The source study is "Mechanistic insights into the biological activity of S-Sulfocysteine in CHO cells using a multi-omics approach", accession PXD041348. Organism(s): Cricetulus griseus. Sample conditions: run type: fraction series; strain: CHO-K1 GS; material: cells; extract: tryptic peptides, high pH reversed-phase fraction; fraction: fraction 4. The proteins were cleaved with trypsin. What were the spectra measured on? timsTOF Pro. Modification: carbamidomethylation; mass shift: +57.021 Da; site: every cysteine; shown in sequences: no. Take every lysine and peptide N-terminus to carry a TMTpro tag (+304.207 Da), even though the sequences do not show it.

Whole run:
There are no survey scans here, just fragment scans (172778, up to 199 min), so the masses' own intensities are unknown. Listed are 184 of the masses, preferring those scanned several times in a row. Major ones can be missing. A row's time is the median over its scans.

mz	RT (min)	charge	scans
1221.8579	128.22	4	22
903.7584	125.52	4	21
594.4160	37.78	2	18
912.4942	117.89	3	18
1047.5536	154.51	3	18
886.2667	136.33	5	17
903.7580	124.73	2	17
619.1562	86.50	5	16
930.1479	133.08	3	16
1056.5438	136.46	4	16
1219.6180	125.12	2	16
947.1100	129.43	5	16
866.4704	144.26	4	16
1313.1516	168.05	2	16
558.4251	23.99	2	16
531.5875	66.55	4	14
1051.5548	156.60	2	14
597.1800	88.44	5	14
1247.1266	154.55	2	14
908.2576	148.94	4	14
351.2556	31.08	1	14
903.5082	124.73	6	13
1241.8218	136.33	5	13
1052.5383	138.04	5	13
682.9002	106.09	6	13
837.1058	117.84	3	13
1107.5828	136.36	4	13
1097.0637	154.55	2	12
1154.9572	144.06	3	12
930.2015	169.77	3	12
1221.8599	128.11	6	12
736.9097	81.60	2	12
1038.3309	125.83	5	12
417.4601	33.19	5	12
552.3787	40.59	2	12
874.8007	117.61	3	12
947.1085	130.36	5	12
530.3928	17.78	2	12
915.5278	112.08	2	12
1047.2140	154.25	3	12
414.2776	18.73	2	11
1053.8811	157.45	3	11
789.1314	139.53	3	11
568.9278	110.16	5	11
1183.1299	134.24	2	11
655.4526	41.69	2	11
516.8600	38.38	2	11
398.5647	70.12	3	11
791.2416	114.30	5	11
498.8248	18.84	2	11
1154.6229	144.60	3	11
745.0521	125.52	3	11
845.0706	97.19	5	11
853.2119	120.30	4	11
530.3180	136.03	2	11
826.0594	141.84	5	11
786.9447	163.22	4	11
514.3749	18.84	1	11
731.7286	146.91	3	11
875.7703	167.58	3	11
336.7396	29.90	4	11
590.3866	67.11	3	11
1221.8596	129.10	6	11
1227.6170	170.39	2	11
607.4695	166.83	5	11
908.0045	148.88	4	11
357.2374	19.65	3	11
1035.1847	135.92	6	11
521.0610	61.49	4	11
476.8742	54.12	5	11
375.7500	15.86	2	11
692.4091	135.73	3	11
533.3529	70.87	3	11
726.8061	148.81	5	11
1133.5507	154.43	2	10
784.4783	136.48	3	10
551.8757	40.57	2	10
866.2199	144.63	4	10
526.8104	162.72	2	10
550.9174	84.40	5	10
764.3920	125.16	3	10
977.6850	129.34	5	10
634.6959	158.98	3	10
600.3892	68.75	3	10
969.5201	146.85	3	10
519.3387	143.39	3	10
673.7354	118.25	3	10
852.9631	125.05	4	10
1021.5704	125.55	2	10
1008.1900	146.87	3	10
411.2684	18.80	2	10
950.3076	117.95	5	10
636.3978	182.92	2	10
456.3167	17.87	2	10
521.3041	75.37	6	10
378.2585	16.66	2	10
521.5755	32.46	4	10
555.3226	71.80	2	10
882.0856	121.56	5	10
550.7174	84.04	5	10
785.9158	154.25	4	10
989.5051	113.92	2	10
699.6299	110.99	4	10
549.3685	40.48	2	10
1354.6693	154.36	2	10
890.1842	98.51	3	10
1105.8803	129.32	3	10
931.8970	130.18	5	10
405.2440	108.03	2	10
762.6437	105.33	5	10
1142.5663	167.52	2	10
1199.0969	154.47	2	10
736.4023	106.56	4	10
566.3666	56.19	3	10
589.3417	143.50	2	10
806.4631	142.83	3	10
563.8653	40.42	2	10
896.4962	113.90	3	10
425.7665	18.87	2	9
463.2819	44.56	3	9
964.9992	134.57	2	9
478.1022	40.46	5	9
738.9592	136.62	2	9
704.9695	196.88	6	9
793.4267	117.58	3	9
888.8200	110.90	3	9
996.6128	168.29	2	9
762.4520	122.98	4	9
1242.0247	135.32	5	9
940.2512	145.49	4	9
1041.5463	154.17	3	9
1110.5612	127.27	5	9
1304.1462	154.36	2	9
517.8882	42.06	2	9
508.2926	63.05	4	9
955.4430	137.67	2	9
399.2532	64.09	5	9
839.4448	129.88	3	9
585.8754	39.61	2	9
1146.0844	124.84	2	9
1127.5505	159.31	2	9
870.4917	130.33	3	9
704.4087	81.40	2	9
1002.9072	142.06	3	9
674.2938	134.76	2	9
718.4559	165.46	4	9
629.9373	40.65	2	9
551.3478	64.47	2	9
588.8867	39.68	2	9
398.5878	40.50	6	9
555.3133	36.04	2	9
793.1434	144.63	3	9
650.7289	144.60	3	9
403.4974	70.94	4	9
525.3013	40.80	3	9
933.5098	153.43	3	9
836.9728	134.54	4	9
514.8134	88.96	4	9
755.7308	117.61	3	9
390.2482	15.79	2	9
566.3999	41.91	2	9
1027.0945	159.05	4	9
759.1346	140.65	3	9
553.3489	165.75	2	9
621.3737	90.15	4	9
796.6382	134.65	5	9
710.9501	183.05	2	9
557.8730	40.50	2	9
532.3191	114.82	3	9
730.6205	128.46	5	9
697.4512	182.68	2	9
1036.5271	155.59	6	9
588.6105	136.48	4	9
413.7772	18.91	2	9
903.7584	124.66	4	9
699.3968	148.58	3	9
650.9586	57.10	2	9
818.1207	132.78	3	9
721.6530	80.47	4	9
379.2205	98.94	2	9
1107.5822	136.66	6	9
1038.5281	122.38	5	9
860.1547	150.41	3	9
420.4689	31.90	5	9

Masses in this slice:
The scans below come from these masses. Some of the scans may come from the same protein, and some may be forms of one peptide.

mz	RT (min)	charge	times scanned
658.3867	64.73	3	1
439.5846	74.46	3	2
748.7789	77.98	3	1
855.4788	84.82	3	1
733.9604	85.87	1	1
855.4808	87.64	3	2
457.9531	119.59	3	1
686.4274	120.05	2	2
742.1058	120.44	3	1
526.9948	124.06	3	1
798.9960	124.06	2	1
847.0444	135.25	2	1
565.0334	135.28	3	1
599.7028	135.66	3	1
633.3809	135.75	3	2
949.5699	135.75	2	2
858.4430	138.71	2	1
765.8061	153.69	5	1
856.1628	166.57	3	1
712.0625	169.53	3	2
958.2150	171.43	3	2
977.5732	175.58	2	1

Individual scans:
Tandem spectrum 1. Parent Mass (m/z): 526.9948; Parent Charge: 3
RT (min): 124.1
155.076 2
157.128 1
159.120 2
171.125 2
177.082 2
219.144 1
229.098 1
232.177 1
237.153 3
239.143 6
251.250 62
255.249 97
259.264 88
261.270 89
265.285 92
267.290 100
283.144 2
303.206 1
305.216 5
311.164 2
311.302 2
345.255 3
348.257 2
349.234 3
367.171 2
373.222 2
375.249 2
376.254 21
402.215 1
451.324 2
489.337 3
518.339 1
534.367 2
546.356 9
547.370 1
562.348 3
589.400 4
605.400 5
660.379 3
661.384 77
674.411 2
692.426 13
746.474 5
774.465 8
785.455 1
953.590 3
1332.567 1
ID: ALGDLISAT[Dehydrated]K
Confidence: 85%
Next best: something unlisted (prob. 15%)
Explained peaks: 303.206 y3++, 305.216 whole tag, 348.257 a1, 376.254 b1, 451.324 y1, 489.337 b2, 534.367 y2, 546.356 b3, 605.400 y3, 661.384 b4, 674.411 y4-H2O, 692.426 y4, 746.474 a5, 774.465 b5

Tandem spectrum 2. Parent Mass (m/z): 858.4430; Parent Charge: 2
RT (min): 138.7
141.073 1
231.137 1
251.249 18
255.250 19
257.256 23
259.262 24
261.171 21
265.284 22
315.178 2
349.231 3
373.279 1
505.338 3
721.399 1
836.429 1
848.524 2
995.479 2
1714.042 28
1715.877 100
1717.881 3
ID: TVTDMLMTICAR
Confidence: 60%
Next best: something unlisted (prob. 40%)
Explained peaks: 505.338 b2, 721.399 b4, 995.479 y8, 1715.877 precursor

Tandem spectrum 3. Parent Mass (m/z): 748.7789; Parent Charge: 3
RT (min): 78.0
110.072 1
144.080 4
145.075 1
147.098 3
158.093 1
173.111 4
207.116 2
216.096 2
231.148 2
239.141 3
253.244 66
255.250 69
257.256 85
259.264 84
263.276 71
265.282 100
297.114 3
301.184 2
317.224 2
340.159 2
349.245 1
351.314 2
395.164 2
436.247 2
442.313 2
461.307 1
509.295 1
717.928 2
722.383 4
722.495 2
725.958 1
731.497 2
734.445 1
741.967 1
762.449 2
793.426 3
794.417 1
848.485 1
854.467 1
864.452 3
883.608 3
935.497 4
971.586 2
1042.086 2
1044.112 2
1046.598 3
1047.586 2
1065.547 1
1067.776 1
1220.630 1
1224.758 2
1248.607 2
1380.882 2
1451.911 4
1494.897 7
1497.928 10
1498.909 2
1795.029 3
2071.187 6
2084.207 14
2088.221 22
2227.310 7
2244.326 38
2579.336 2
ID: MATNAAAQNAIKK
Confidence: 90%
Explained peaks: 436.247 b1, 442.313 y2++, 722.383 b4, 793.426 b5, 864.452 b6, 883.608 y2, 935.497 b7, 1380.882 y7, 1451.911 y8, 2244.326 precursor

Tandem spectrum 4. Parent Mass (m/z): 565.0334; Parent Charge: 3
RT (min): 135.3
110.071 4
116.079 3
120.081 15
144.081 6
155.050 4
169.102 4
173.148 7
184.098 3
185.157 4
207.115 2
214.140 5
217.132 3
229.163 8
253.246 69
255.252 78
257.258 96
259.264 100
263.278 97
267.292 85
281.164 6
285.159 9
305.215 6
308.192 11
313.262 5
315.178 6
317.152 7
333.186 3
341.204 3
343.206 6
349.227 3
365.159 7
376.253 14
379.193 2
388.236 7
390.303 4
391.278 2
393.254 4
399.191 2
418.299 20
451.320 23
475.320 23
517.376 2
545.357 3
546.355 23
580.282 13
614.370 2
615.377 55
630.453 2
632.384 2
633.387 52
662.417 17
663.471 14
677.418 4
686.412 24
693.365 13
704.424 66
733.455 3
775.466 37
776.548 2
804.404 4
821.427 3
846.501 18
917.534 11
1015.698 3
ID: AVASAAAALVLK
Confidence: 99%
Explained peaks: 305.215 whole tag, 376.253 b1, 451.320 y1, 475.320 b2, 546.355 b3, 615.377 b4-H2O, 633.387 b4, 663.471 y3, 686.412 b5-H2O, 704.424 b5, 775.466 b6, 776.548 y4, 846.501 b7, 917.534 b8
Likely also present: LPFAAAQIGNSFR (3+, m/z 565.99): 580.282 y5, 662.417 b3, 693.365 y6, 733.455 b4, 821.427 y7

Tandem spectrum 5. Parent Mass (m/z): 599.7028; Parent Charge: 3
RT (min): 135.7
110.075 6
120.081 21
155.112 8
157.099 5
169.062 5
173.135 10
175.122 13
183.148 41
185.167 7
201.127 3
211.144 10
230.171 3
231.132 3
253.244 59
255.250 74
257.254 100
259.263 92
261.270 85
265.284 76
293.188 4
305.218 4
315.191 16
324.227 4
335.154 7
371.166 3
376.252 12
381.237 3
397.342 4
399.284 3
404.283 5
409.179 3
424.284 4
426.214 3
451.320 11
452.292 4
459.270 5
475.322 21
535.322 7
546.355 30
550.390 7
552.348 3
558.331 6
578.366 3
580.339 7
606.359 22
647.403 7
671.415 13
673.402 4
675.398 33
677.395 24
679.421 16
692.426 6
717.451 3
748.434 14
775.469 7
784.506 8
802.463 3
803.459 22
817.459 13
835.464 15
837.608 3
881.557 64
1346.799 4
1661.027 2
ID: AVAEQIPLLVQGVR
Confidence: 99%
Explained peaks: 175.122 y1, 324.227 int IPL, 376.252 b1, 459.270 y4, 475.322 b2, 546.355 b3, 558.331 y5, 647.403 a4, 671.415 y6, 675.398 b4, 775.469 a5, 784.506 y7, 803.459 b5, 881.557 y8

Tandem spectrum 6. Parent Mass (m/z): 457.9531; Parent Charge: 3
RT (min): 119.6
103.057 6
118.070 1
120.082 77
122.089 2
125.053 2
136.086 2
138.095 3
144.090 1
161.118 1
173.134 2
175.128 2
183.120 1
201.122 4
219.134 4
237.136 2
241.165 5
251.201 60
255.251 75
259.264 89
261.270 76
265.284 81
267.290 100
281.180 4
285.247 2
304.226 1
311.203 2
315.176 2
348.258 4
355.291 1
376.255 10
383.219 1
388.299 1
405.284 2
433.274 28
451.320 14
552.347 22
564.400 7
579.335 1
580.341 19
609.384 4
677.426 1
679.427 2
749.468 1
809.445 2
ID: AGFLDLK
Confidence: 99%
Explained peaks: 120.082 F immonium, 348.258 a1, 376.255 b1, 405.284 a2, 433.274 b2, 451.320 y1, 552.347 a3, 564.400 y2, 580.341 b3, 679.427 y3

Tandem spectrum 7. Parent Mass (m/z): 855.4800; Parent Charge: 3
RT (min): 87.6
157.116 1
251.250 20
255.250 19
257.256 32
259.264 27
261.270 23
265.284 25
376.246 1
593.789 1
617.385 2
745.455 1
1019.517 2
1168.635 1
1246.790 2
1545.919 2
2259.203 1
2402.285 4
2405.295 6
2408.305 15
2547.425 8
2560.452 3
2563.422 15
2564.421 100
ID: AGALQCNPSDVYTKK
Confidence: 90%
Explained peaks: 376.246 b1, 617.385 b4, 745.455 b5, 1019.517 b7, 1246.790 y5, 1545.919 y8, 2564.421 precursor

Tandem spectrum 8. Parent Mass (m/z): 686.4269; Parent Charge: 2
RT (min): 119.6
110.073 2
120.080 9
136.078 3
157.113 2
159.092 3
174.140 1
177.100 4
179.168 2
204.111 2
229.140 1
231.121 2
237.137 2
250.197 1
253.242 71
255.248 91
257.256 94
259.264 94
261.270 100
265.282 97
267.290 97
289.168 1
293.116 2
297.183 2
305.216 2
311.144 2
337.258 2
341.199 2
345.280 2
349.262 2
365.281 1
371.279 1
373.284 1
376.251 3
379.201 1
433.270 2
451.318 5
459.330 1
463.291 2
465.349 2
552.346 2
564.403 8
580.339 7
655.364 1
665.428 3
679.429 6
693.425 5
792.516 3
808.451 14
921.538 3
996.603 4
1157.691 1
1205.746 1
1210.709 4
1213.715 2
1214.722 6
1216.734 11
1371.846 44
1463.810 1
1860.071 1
The same neutral mass as scan 6, at another charge and at about the same time. Shared peaks include scan 6's b1, b2, b3, y1, y2 and y3.
ID: AGFLDLK
Confidence: 90%
Explained peaks: 120.080 F immonium, 305.216 whole tag, 376.251 b1, 433.270 b2, 451.318 y1, 552.346 a3, 564.403 y2, 580.339 b3, 665.428 a4, 679.429 y3, 693.425 b4, 792.516 y4, 808.451 b5, 921.538 b6, 996.603 y6, 1371.846 precursor

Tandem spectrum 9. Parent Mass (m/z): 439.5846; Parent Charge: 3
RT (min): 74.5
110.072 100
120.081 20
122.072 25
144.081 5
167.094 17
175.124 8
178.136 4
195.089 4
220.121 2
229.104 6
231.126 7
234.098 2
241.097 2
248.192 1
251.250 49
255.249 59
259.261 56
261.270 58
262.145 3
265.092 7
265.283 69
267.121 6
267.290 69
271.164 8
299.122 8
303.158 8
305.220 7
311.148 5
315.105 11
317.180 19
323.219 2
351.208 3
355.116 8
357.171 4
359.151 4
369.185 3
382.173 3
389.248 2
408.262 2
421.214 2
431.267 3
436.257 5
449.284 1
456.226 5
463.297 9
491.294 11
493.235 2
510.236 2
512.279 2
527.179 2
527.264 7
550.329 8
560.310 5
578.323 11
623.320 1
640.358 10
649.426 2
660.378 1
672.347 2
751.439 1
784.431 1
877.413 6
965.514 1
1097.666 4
ID: WSVLAGHSR
Confidence: 99%
Explained peaks: 110.072 H immonium, 456.226 y4, 463.297 a1, 491.294 b1, 510.236 y5-NH3, 527.264 y5, 550.329 a2, 560.310 b2-H2O, 578.323 b2, 623.320 y6-NH3, 640.358 y6

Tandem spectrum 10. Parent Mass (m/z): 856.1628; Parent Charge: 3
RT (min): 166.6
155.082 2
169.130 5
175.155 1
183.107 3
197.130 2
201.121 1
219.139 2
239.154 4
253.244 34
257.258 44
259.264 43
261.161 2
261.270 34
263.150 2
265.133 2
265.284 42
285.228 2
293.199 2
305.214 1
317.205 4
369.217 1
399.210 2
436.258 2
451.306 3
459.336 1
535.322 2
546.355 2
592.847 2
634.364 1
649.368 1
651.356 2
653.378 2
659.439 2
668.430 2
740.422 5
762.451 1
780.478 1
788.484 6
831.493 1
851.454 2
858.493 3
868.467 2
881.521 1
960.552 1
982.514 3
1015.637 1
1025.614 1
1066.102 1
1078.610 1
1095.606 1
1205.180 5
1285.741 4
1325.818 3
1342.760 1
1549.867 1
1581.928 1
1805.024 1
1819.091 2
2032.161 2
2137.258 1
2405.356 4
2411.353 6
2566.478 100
ID: MVGGIAQIIAAQEEMLRK
Confidence: 60%
Next best: something unlisted (prob. 40%)
Explained peaks: 305.214 whole tag, 436.258 b1, 535.322 b2, 649.368 b4, 762.451 b5, 858.493 y12-H2O++, 1066.102 y17++, 1805.024 y13, 2032.161 y16, 2566.478 precursor
Likely also present: LQLELDSVTGLLNQSDSK (3+, m/z 856.82): 546.355 b2, 653.378 y3, 659.439 b3, 788.484 b4, 868.467 y5, 982.514 y6

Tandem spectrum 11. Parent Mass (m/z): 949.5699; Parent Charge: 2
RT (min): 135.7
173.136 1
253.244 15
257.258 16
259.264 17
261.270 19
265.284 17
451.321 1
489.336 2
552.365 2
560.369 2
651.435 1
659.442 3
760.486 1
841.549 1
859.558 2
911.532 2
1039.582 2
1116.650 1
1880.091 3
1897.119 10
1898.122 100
ID: AIAVTVQEMVTK
Confidence: 90%
Explained peaks: 451.321 y1, 489.336 b2, 552.365 y2, 560.369 b3, 651.435 y3, 659.442 b4, 760.486 b5, 841.549 b6-H2O, 859.558 b6, 911.532 y5, 1039.582 y6, 1116.650 b8, 1898.122 precursor

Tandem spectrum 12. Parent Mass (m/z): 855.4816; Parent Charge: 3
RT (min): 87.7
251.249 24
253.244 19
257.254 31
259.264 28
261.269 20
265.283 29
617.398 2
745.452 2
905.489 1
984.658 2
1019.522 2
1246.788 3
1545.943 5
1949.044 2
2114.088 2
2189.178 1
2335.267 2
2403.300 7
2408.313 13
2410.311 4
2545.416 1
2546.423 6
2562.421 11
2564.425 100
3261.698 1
Same precursor as scan 7 and at about the same time. Recurring here: that scan's b4, b5, b7, y5 and y8.
ID: AGALQCNPSDVYTKK
Confidence: 90%
Explained peaks: 617.398 b4, 745.452 b5, 905.489 b6, 984.658 y3, 1019.522 b7, 1246.788 y5, 1545.943 y8, 2114.088 b14, 2189.178 y14, 2564.425 precursor

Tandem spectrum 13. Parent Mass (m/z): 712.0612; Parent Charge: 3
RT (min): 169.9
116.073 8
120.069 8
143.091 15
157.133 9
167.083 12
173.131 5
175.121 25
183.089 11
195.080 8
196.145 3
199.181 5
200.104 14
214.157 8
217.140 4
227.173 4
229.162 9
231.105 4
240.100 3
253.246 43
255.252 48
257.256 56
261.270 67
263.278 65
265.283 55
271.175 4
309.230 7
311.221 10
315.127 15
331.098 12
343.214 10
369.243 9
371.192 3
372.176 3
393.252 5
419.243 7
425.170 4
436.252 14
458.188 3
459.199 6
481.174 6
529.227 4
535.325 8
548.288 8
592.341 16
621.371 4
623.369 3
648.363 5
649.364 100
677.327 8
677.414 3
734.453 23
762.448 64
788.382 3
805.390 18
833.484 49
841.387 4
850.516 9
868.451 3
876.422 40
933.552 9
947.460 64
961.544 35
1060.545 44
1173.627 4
ID: MVGGIAQIIAAQEEMLR
Confidence: 99%
Explained peaks: 175.121 y1, 199.181 int II-CO, 200.104 int AQ, 227.173 int II, 271.175 y2-NH3, 419.243 y3, 436.252 b1, 458.188 int AQEE, 535.325 b2, 548.288 y4, 592.341 b3, 621.371 a4, 649.364 b4, 677.327 y5, 734.453 a5, 762.448 b5, 805.390 y6, 833.484 b6, 876.422 y7, 933.552 a7, 947.460 y8, 961.544 b7, 1060.545 y9, 1173.627 y10

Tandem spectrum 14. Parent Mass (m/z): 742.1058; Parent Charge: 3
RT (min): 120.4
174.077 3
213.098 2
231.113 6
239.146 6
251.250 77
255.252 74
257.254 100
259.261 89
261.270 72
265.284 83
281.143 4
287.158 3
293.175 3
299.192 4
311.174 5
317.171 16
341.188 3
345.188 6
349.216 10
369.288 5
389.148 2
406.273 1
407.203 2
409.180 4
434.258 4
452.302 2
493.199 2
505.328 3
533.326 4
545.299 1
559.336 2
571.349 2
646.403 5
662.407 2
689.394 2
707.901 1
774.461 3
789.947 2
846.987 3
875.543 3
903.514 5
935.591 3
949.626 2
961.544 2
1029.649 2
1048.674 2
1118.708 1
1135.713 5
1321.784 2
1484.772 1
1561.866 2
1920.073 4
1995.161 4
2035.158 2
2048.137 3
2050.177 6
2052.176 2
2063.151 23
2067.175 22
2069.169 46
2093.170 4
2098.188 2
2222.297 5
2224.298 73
ID: EVIQEWSLTNIKR
Confidence: 90%
Explained peaks: 434.258 b1, 505.328 a2, 533.326 b2, 646.403 b3, 774.461 b4, 789.947 y10++, 903.514 b5, 935.591 y5, 1048.674 y6, 1135.713 y7, 1321.784 y8, 1561.866 y10-NH3, 2050.177 b12, 2224.298 precursor

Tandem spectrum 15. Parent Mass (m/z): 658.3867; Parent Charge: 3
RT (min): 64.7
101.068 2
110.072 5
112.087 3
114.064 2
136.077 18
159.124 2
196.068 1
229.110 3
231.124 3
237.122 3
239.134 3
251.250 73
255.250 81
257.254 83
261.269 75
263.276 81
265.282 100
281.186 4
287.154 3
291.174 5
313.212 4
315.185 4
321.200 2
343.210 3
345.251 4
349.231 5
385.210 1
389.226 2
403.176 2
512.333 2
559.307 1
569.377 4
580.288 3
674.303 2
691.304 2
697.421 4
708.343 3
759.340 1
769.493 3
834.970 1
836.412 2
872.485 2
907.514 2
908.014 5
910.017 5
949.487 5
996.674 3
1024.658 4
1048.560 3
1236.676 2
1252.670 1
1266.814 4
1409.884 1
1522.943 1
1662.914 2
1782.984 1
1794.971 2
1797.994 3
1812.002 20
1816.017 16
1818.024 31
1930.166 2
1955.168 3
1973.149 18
ID: KSTVLQQQYNR
Confidence: 90%
Explained peaks: 112.087 R-NH3 immonium, 136.077 Y immonium, 569.377 b5++, 580.288 y4, 691.304 y5-NH3, 708.343 y5, 836.412 y6, 949.487 y7, 996.674 a4, 1024.658 b4, 1048.560 y8, 1973.149 precursor

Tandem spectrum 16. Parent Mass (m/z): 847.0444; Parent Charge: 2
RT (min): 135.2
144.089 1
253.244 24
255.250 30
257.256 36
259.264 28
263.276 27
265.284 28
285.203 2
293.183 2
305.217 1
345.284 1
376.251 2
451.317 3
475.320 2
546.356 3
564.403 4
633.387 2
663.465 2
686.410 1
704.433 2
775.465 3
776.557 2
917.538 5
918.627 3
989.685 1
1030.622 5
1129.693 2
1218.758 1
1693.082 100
Same neutral mass as scan 4, in a different charge state and at about the same time. Shared peaks include that scan's b3, b4, b5, b6, b8, y1, y3 and y4.
ID: AVASAAAALVLK
Confidence: 90%
Explained peaks: 305.217 whole tag, 376.251 b1, 451.317 y1, 475.320 b2, 546.356 b3, 564.403 y2, 633.387 b4, 663.465 y3, 686.410 b5-H2O, 704.433 b5, 775.465 b6, 776.557 y4, 917.538 b8, 918.627 y6, 1030.622 b9, 1129.693 b10, 1218.758 y10, 1693.082 precursor

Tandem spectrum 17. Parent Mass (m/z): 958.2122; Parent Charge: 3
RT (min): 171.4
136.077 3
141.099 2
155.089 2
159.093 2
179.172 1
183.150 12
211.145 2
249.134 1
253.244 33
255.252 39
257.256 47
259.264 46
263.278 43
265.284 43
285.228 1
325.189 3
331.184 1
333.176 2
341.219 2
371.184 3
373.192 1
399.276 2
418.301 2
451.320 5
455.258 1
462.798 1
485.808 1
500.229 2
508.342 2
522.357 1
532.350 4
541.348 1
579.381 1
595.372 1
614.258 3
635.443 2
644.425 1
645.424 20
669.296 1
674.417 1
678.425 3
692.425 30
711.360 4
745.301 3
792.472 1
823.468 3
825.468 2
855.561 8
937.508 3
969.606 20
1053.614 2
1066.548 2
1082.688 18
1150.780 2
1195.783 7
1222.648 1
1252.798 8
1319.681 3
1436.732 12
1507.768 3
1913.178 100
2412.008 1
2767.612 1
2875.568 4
ID: LNLPINIIGLAPLCENMPSGK
Confidence: 99%
Explained peaks: 325.189 int NLP, 341.219 int INI, 418.301 b1, 451.320 y1, 508.342 y2, 532.350 b2, 595.372 y3, 614.258 int PLCEN, 645.424 b3, 674.417 y4-H2O, 692.425 y4, 745.301 int PLCENM, 823.468 y5, 855.561 b5, 937.508 y6, 969.606 b6, 1066.548 y7, 1082.688 b7, 1195.783 b8, 1252.798 b9, 1436.732 y10, 1507.768 y11

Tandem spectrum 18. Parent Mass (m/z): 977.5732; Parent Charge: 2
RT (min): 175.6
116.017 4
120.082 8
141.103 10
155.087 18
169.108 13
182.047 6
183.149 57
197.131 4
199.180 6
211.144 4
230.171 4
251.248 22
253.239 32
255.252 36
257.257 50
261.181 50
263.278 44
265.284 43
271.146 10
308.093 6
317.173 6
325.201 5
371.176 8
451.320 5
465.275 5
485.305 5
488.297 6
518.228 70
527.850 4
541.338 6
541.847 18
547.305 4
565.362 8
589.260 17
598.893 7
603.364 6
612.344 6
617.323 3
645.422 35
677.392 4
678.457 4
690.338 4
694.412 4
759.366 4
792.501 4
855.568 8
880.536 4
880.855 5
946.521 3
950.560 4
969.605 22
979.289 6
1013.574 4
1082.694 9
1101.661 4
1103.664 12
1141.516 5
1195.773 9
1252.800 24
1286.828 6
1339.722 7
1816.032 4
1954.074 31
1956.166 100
Relative to scan 17, the neutral mass is about 918.48 Da lighter. The peaks in common include that scan's b3, b5, b6, b7, b8 and b9.
ID: LNLPINIIGLAPLCE
Confidence: 99%
Explained peaks: 308.093 y2, 371.176 int PLC, 518.228 y4, 589.260 y5, 645.422 b3, 759.366 y7, 855.568 b5, 969.605 b6, 1082.694 b7, 1195.773 b8, 1252.800 b9

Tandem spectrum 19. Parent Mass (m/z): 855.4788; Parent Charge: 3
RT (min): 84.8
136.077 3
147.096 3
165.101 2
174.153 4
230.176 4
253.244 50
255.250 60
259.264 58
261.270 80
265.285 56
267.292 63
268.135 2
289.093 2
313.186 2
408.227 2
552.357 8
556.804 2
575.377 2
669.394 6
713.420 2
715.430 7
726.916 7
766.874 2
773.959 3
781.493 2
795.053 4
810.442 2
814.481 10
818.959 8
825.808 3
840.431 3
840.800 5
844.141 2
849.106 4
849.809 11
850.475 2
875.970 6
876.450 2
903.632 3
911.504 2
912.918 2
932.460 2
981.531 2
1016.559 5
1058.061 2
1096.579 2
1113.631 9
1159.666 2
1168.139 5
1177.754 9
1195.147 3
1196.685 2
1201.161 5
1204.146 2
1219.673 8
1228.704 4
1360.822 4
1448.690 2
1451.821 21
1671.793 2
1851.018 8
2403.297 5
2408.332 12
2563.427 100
ID: KAGALQCNPSDVYTK
Confidence: 85%
Next best: something unlisted (prob. 15%)
Explained peaks: 136.077 Y immonium, 669.394 b7++, 715.430 y3, 849.809 precursor-NH3+++, 875.970 b11++, 911.504 y5-H2O, 1016.559 y6, 1096.579 y7-NH3, 1177.754 b6, 1451.821 b8

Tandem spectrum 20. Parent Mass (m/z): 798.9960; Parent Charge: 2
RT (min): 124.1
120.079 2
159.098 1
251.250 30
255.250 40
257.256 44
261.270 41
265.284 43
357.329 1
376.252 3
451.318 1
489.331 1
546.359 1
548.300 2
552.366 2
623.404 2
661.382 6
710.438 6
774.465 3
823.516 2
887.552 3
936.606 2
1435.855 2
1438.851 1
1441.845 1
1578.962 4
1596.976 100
Against scan 1, the neutral mass is about 18.01 Da heavier. Shared peaks include that scan's b1, b2, b3, b4, b5 and y1. Moved by the same mass: scan 1's y3 to 623.404, y4 to 710.438.
ID: ALGDLISATK
Confidence: 90%
Explained peaks: 376.252 b1, 451.318 y1, 489.331 b2, 546.359 b3, 552.366 y2, 623.404 y3, 661.382 b4, 710.438 y4, 774.465 b5, 823.516 y5, 887.552 b6, 936.606 y6, 1596.976 precursor

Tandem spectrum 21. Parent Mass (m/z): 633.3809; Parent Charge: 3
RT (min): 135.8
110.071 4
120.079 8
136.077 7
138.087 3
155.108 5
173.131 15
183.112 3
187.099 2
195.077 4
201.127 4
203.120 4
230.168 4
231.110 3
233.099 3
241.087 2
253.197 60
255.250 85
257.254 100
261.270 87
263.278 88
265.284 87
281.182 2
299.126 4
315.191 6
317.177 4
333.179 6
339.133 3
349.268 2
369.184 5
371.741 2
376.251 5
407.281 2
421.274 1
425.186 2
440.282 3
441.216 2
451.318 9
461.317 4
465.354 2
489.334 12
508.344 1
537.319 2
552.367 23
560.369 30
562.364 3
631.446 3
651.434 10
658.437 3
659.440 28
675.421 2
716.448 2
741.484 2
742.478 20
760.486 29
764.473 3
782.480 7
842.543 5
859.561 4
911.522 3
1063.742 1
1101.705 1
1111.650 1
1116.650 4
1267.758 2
Same neutral mass as scan 11, at another charge and at about the same time. The peaks in common include that scan's b4, b5, b6, b8, y1, y2, y3 and y5.
ID: AIAVTVQEMVTK
Confidence: 99%
Explained peaks: 376.251 b1, 451.318 y1, 489.334 b2, 552.367 y2, 560.369 b3, 631.446 a4, 651.434 y3, 659.440 b4, 742.478 b5-H2O, 760.486 b5, 782.480 y4, 859.561 b6, 911.522 y5, 1116.650 b8

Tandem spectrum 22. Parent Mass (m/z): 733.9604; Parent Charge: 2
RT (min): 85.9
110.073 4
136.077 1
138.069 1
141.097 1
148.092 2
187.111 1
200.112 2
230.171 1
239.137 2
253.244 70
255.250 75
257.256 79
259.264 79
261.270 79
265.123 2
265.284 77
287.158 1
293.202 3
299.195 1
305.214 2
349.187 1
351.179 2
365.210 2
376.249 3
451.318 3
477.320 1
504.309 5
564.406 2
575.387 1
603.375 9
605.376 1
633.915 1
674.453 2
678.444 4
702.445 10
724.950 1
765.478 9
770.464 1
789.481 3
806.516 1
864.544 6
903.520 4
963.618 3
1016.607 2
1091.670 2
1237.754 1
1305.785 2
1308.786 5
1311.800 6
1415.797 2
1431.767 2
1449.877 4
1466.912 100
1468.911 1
ID: AQVVSNLK
Confidence: 90%
Explained peaks: 305.214 whole tag, 376.249 b1, 451.318 y1, 504.309 b2, 564.406 y2, 575.387 a3, 603.375 b3, 674.453 a4, 678.444 y3, 702.445 b4, 724.950 precursor-H2O++, 765.478 y4, 789.481 b5, 864.544 y5, 903.520 b6, 963.618 y6, 1016.607 b7, 1091.670 y7, 1466.912 precursor

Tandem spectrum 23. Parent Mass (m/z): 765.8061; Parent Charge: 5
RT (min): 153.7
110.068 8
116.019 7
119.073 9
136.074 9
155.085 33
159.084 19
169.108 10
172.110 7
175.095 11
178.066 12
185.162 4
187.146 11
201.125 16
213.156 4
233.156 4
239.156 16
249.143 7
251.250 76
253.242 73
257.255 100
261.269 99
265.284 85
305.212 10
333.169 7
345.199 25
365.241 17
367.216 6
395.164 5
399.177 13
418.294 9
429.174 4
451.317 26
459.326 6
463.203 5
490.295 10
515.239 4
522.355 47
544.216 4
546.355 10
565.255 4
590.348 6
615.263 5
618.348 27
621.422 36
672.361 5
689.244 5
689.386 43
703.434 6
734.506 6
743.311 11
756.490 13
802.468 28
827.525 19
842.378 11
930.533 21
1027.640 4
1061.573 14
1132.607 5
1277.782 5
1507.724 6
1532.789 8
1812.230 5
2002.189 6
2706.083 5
ID: ANQAIQMACQSLGEPGCTQAQVLSAATIVAK
Confidence: 90%
Explained peaks: 305.212 whole tag, 451.317 y1, 490.295 b2, 522.355 y2, 544.216 int PGCTQ, 590.348 a3, 618.348 b3, 621.422 y3, 672.361 b4-NH3, 689.386 b4, 734.506 y4, 802.468 b5, 930.533 b6, 1061.573 b7, 1132.607 b8, 1507.724 b11

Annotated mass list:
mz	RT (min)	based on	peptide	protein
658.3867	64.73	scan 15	KSTVLQQQYNR	Tln1
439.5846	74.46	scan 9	WSVLAGHSR	Tln1
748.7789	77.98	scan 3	MATNAAAQNAIKK	Tln1
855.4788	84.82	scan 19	KAGALQCNPSDVYTK	Tln1
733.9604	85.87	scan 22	AQVVSNLK	Tln1
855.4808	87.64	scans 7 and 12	AGALQCNPSDVYTKK	Tln1
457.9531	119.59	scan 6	AGFLDLK	Tln1
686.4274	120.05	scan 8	AGFLDLK	Tln1
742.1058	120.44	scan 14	EVIQEWSLTNIKR	Tln1
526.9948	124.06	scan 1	ALGDLISAT[Dehydrated]K	Tln1
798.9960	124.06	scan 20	ALGDLISATK	Tln1
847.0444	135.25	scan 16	AVASAAAALVLK	Tln1
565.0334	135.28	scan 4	AVASAAAALVLK	Tln1
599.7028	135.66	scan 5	AVAEQIPLLVQGVR	Tln1
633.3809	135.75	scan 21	AIAVTVQEMVTK	Tln1
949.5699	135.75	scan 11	AIAVTVQEMVTK	Tln1
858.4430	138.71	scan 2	TVTDMLMTICAR (uncertain)	Tln1, if the peptide is right
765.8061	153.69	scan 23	ANQAIQMACQSLGEPGCTQAQVLSAATIVAK	Tln1
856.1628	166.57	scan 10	MVGGIAQIIAAQEEMLRK (uncertain)	Tln1, if the peptide is right
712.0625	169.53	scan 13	MVGGIAQIIAAQEEMLR	Tln1
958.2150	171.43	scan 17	LNLPINIIGLAPLCENMPSGK	Lap3
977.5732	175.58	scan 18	LNLPINIIGLAPLCE	Lap3

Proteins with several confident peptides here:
- Scans 1, 3, 4, 5, 6, 7, 8, 9, 11, 12, 13, 14, 15, 16, 19, 20, 21, 22 and 23: 14 peptides of Talin 1 (Tln1, A0A8C2MVT2). These scans cover residues 257-263, 346-358, 428-438, 674-685, 899-911, 958-971, 1299-1306, 1470-1500, 1630-1638, 1863-1874, 1933-1948, 2090-2099 and 2494-2510 of its 2541 residues. Scans 2 and 10 may belong here too.
- Scans 17 and 18: 2 peptides of Cytosol aminopeptidase (Lap3, A0A098KXE1). These scans cover residues 322-342 of its 519 residues.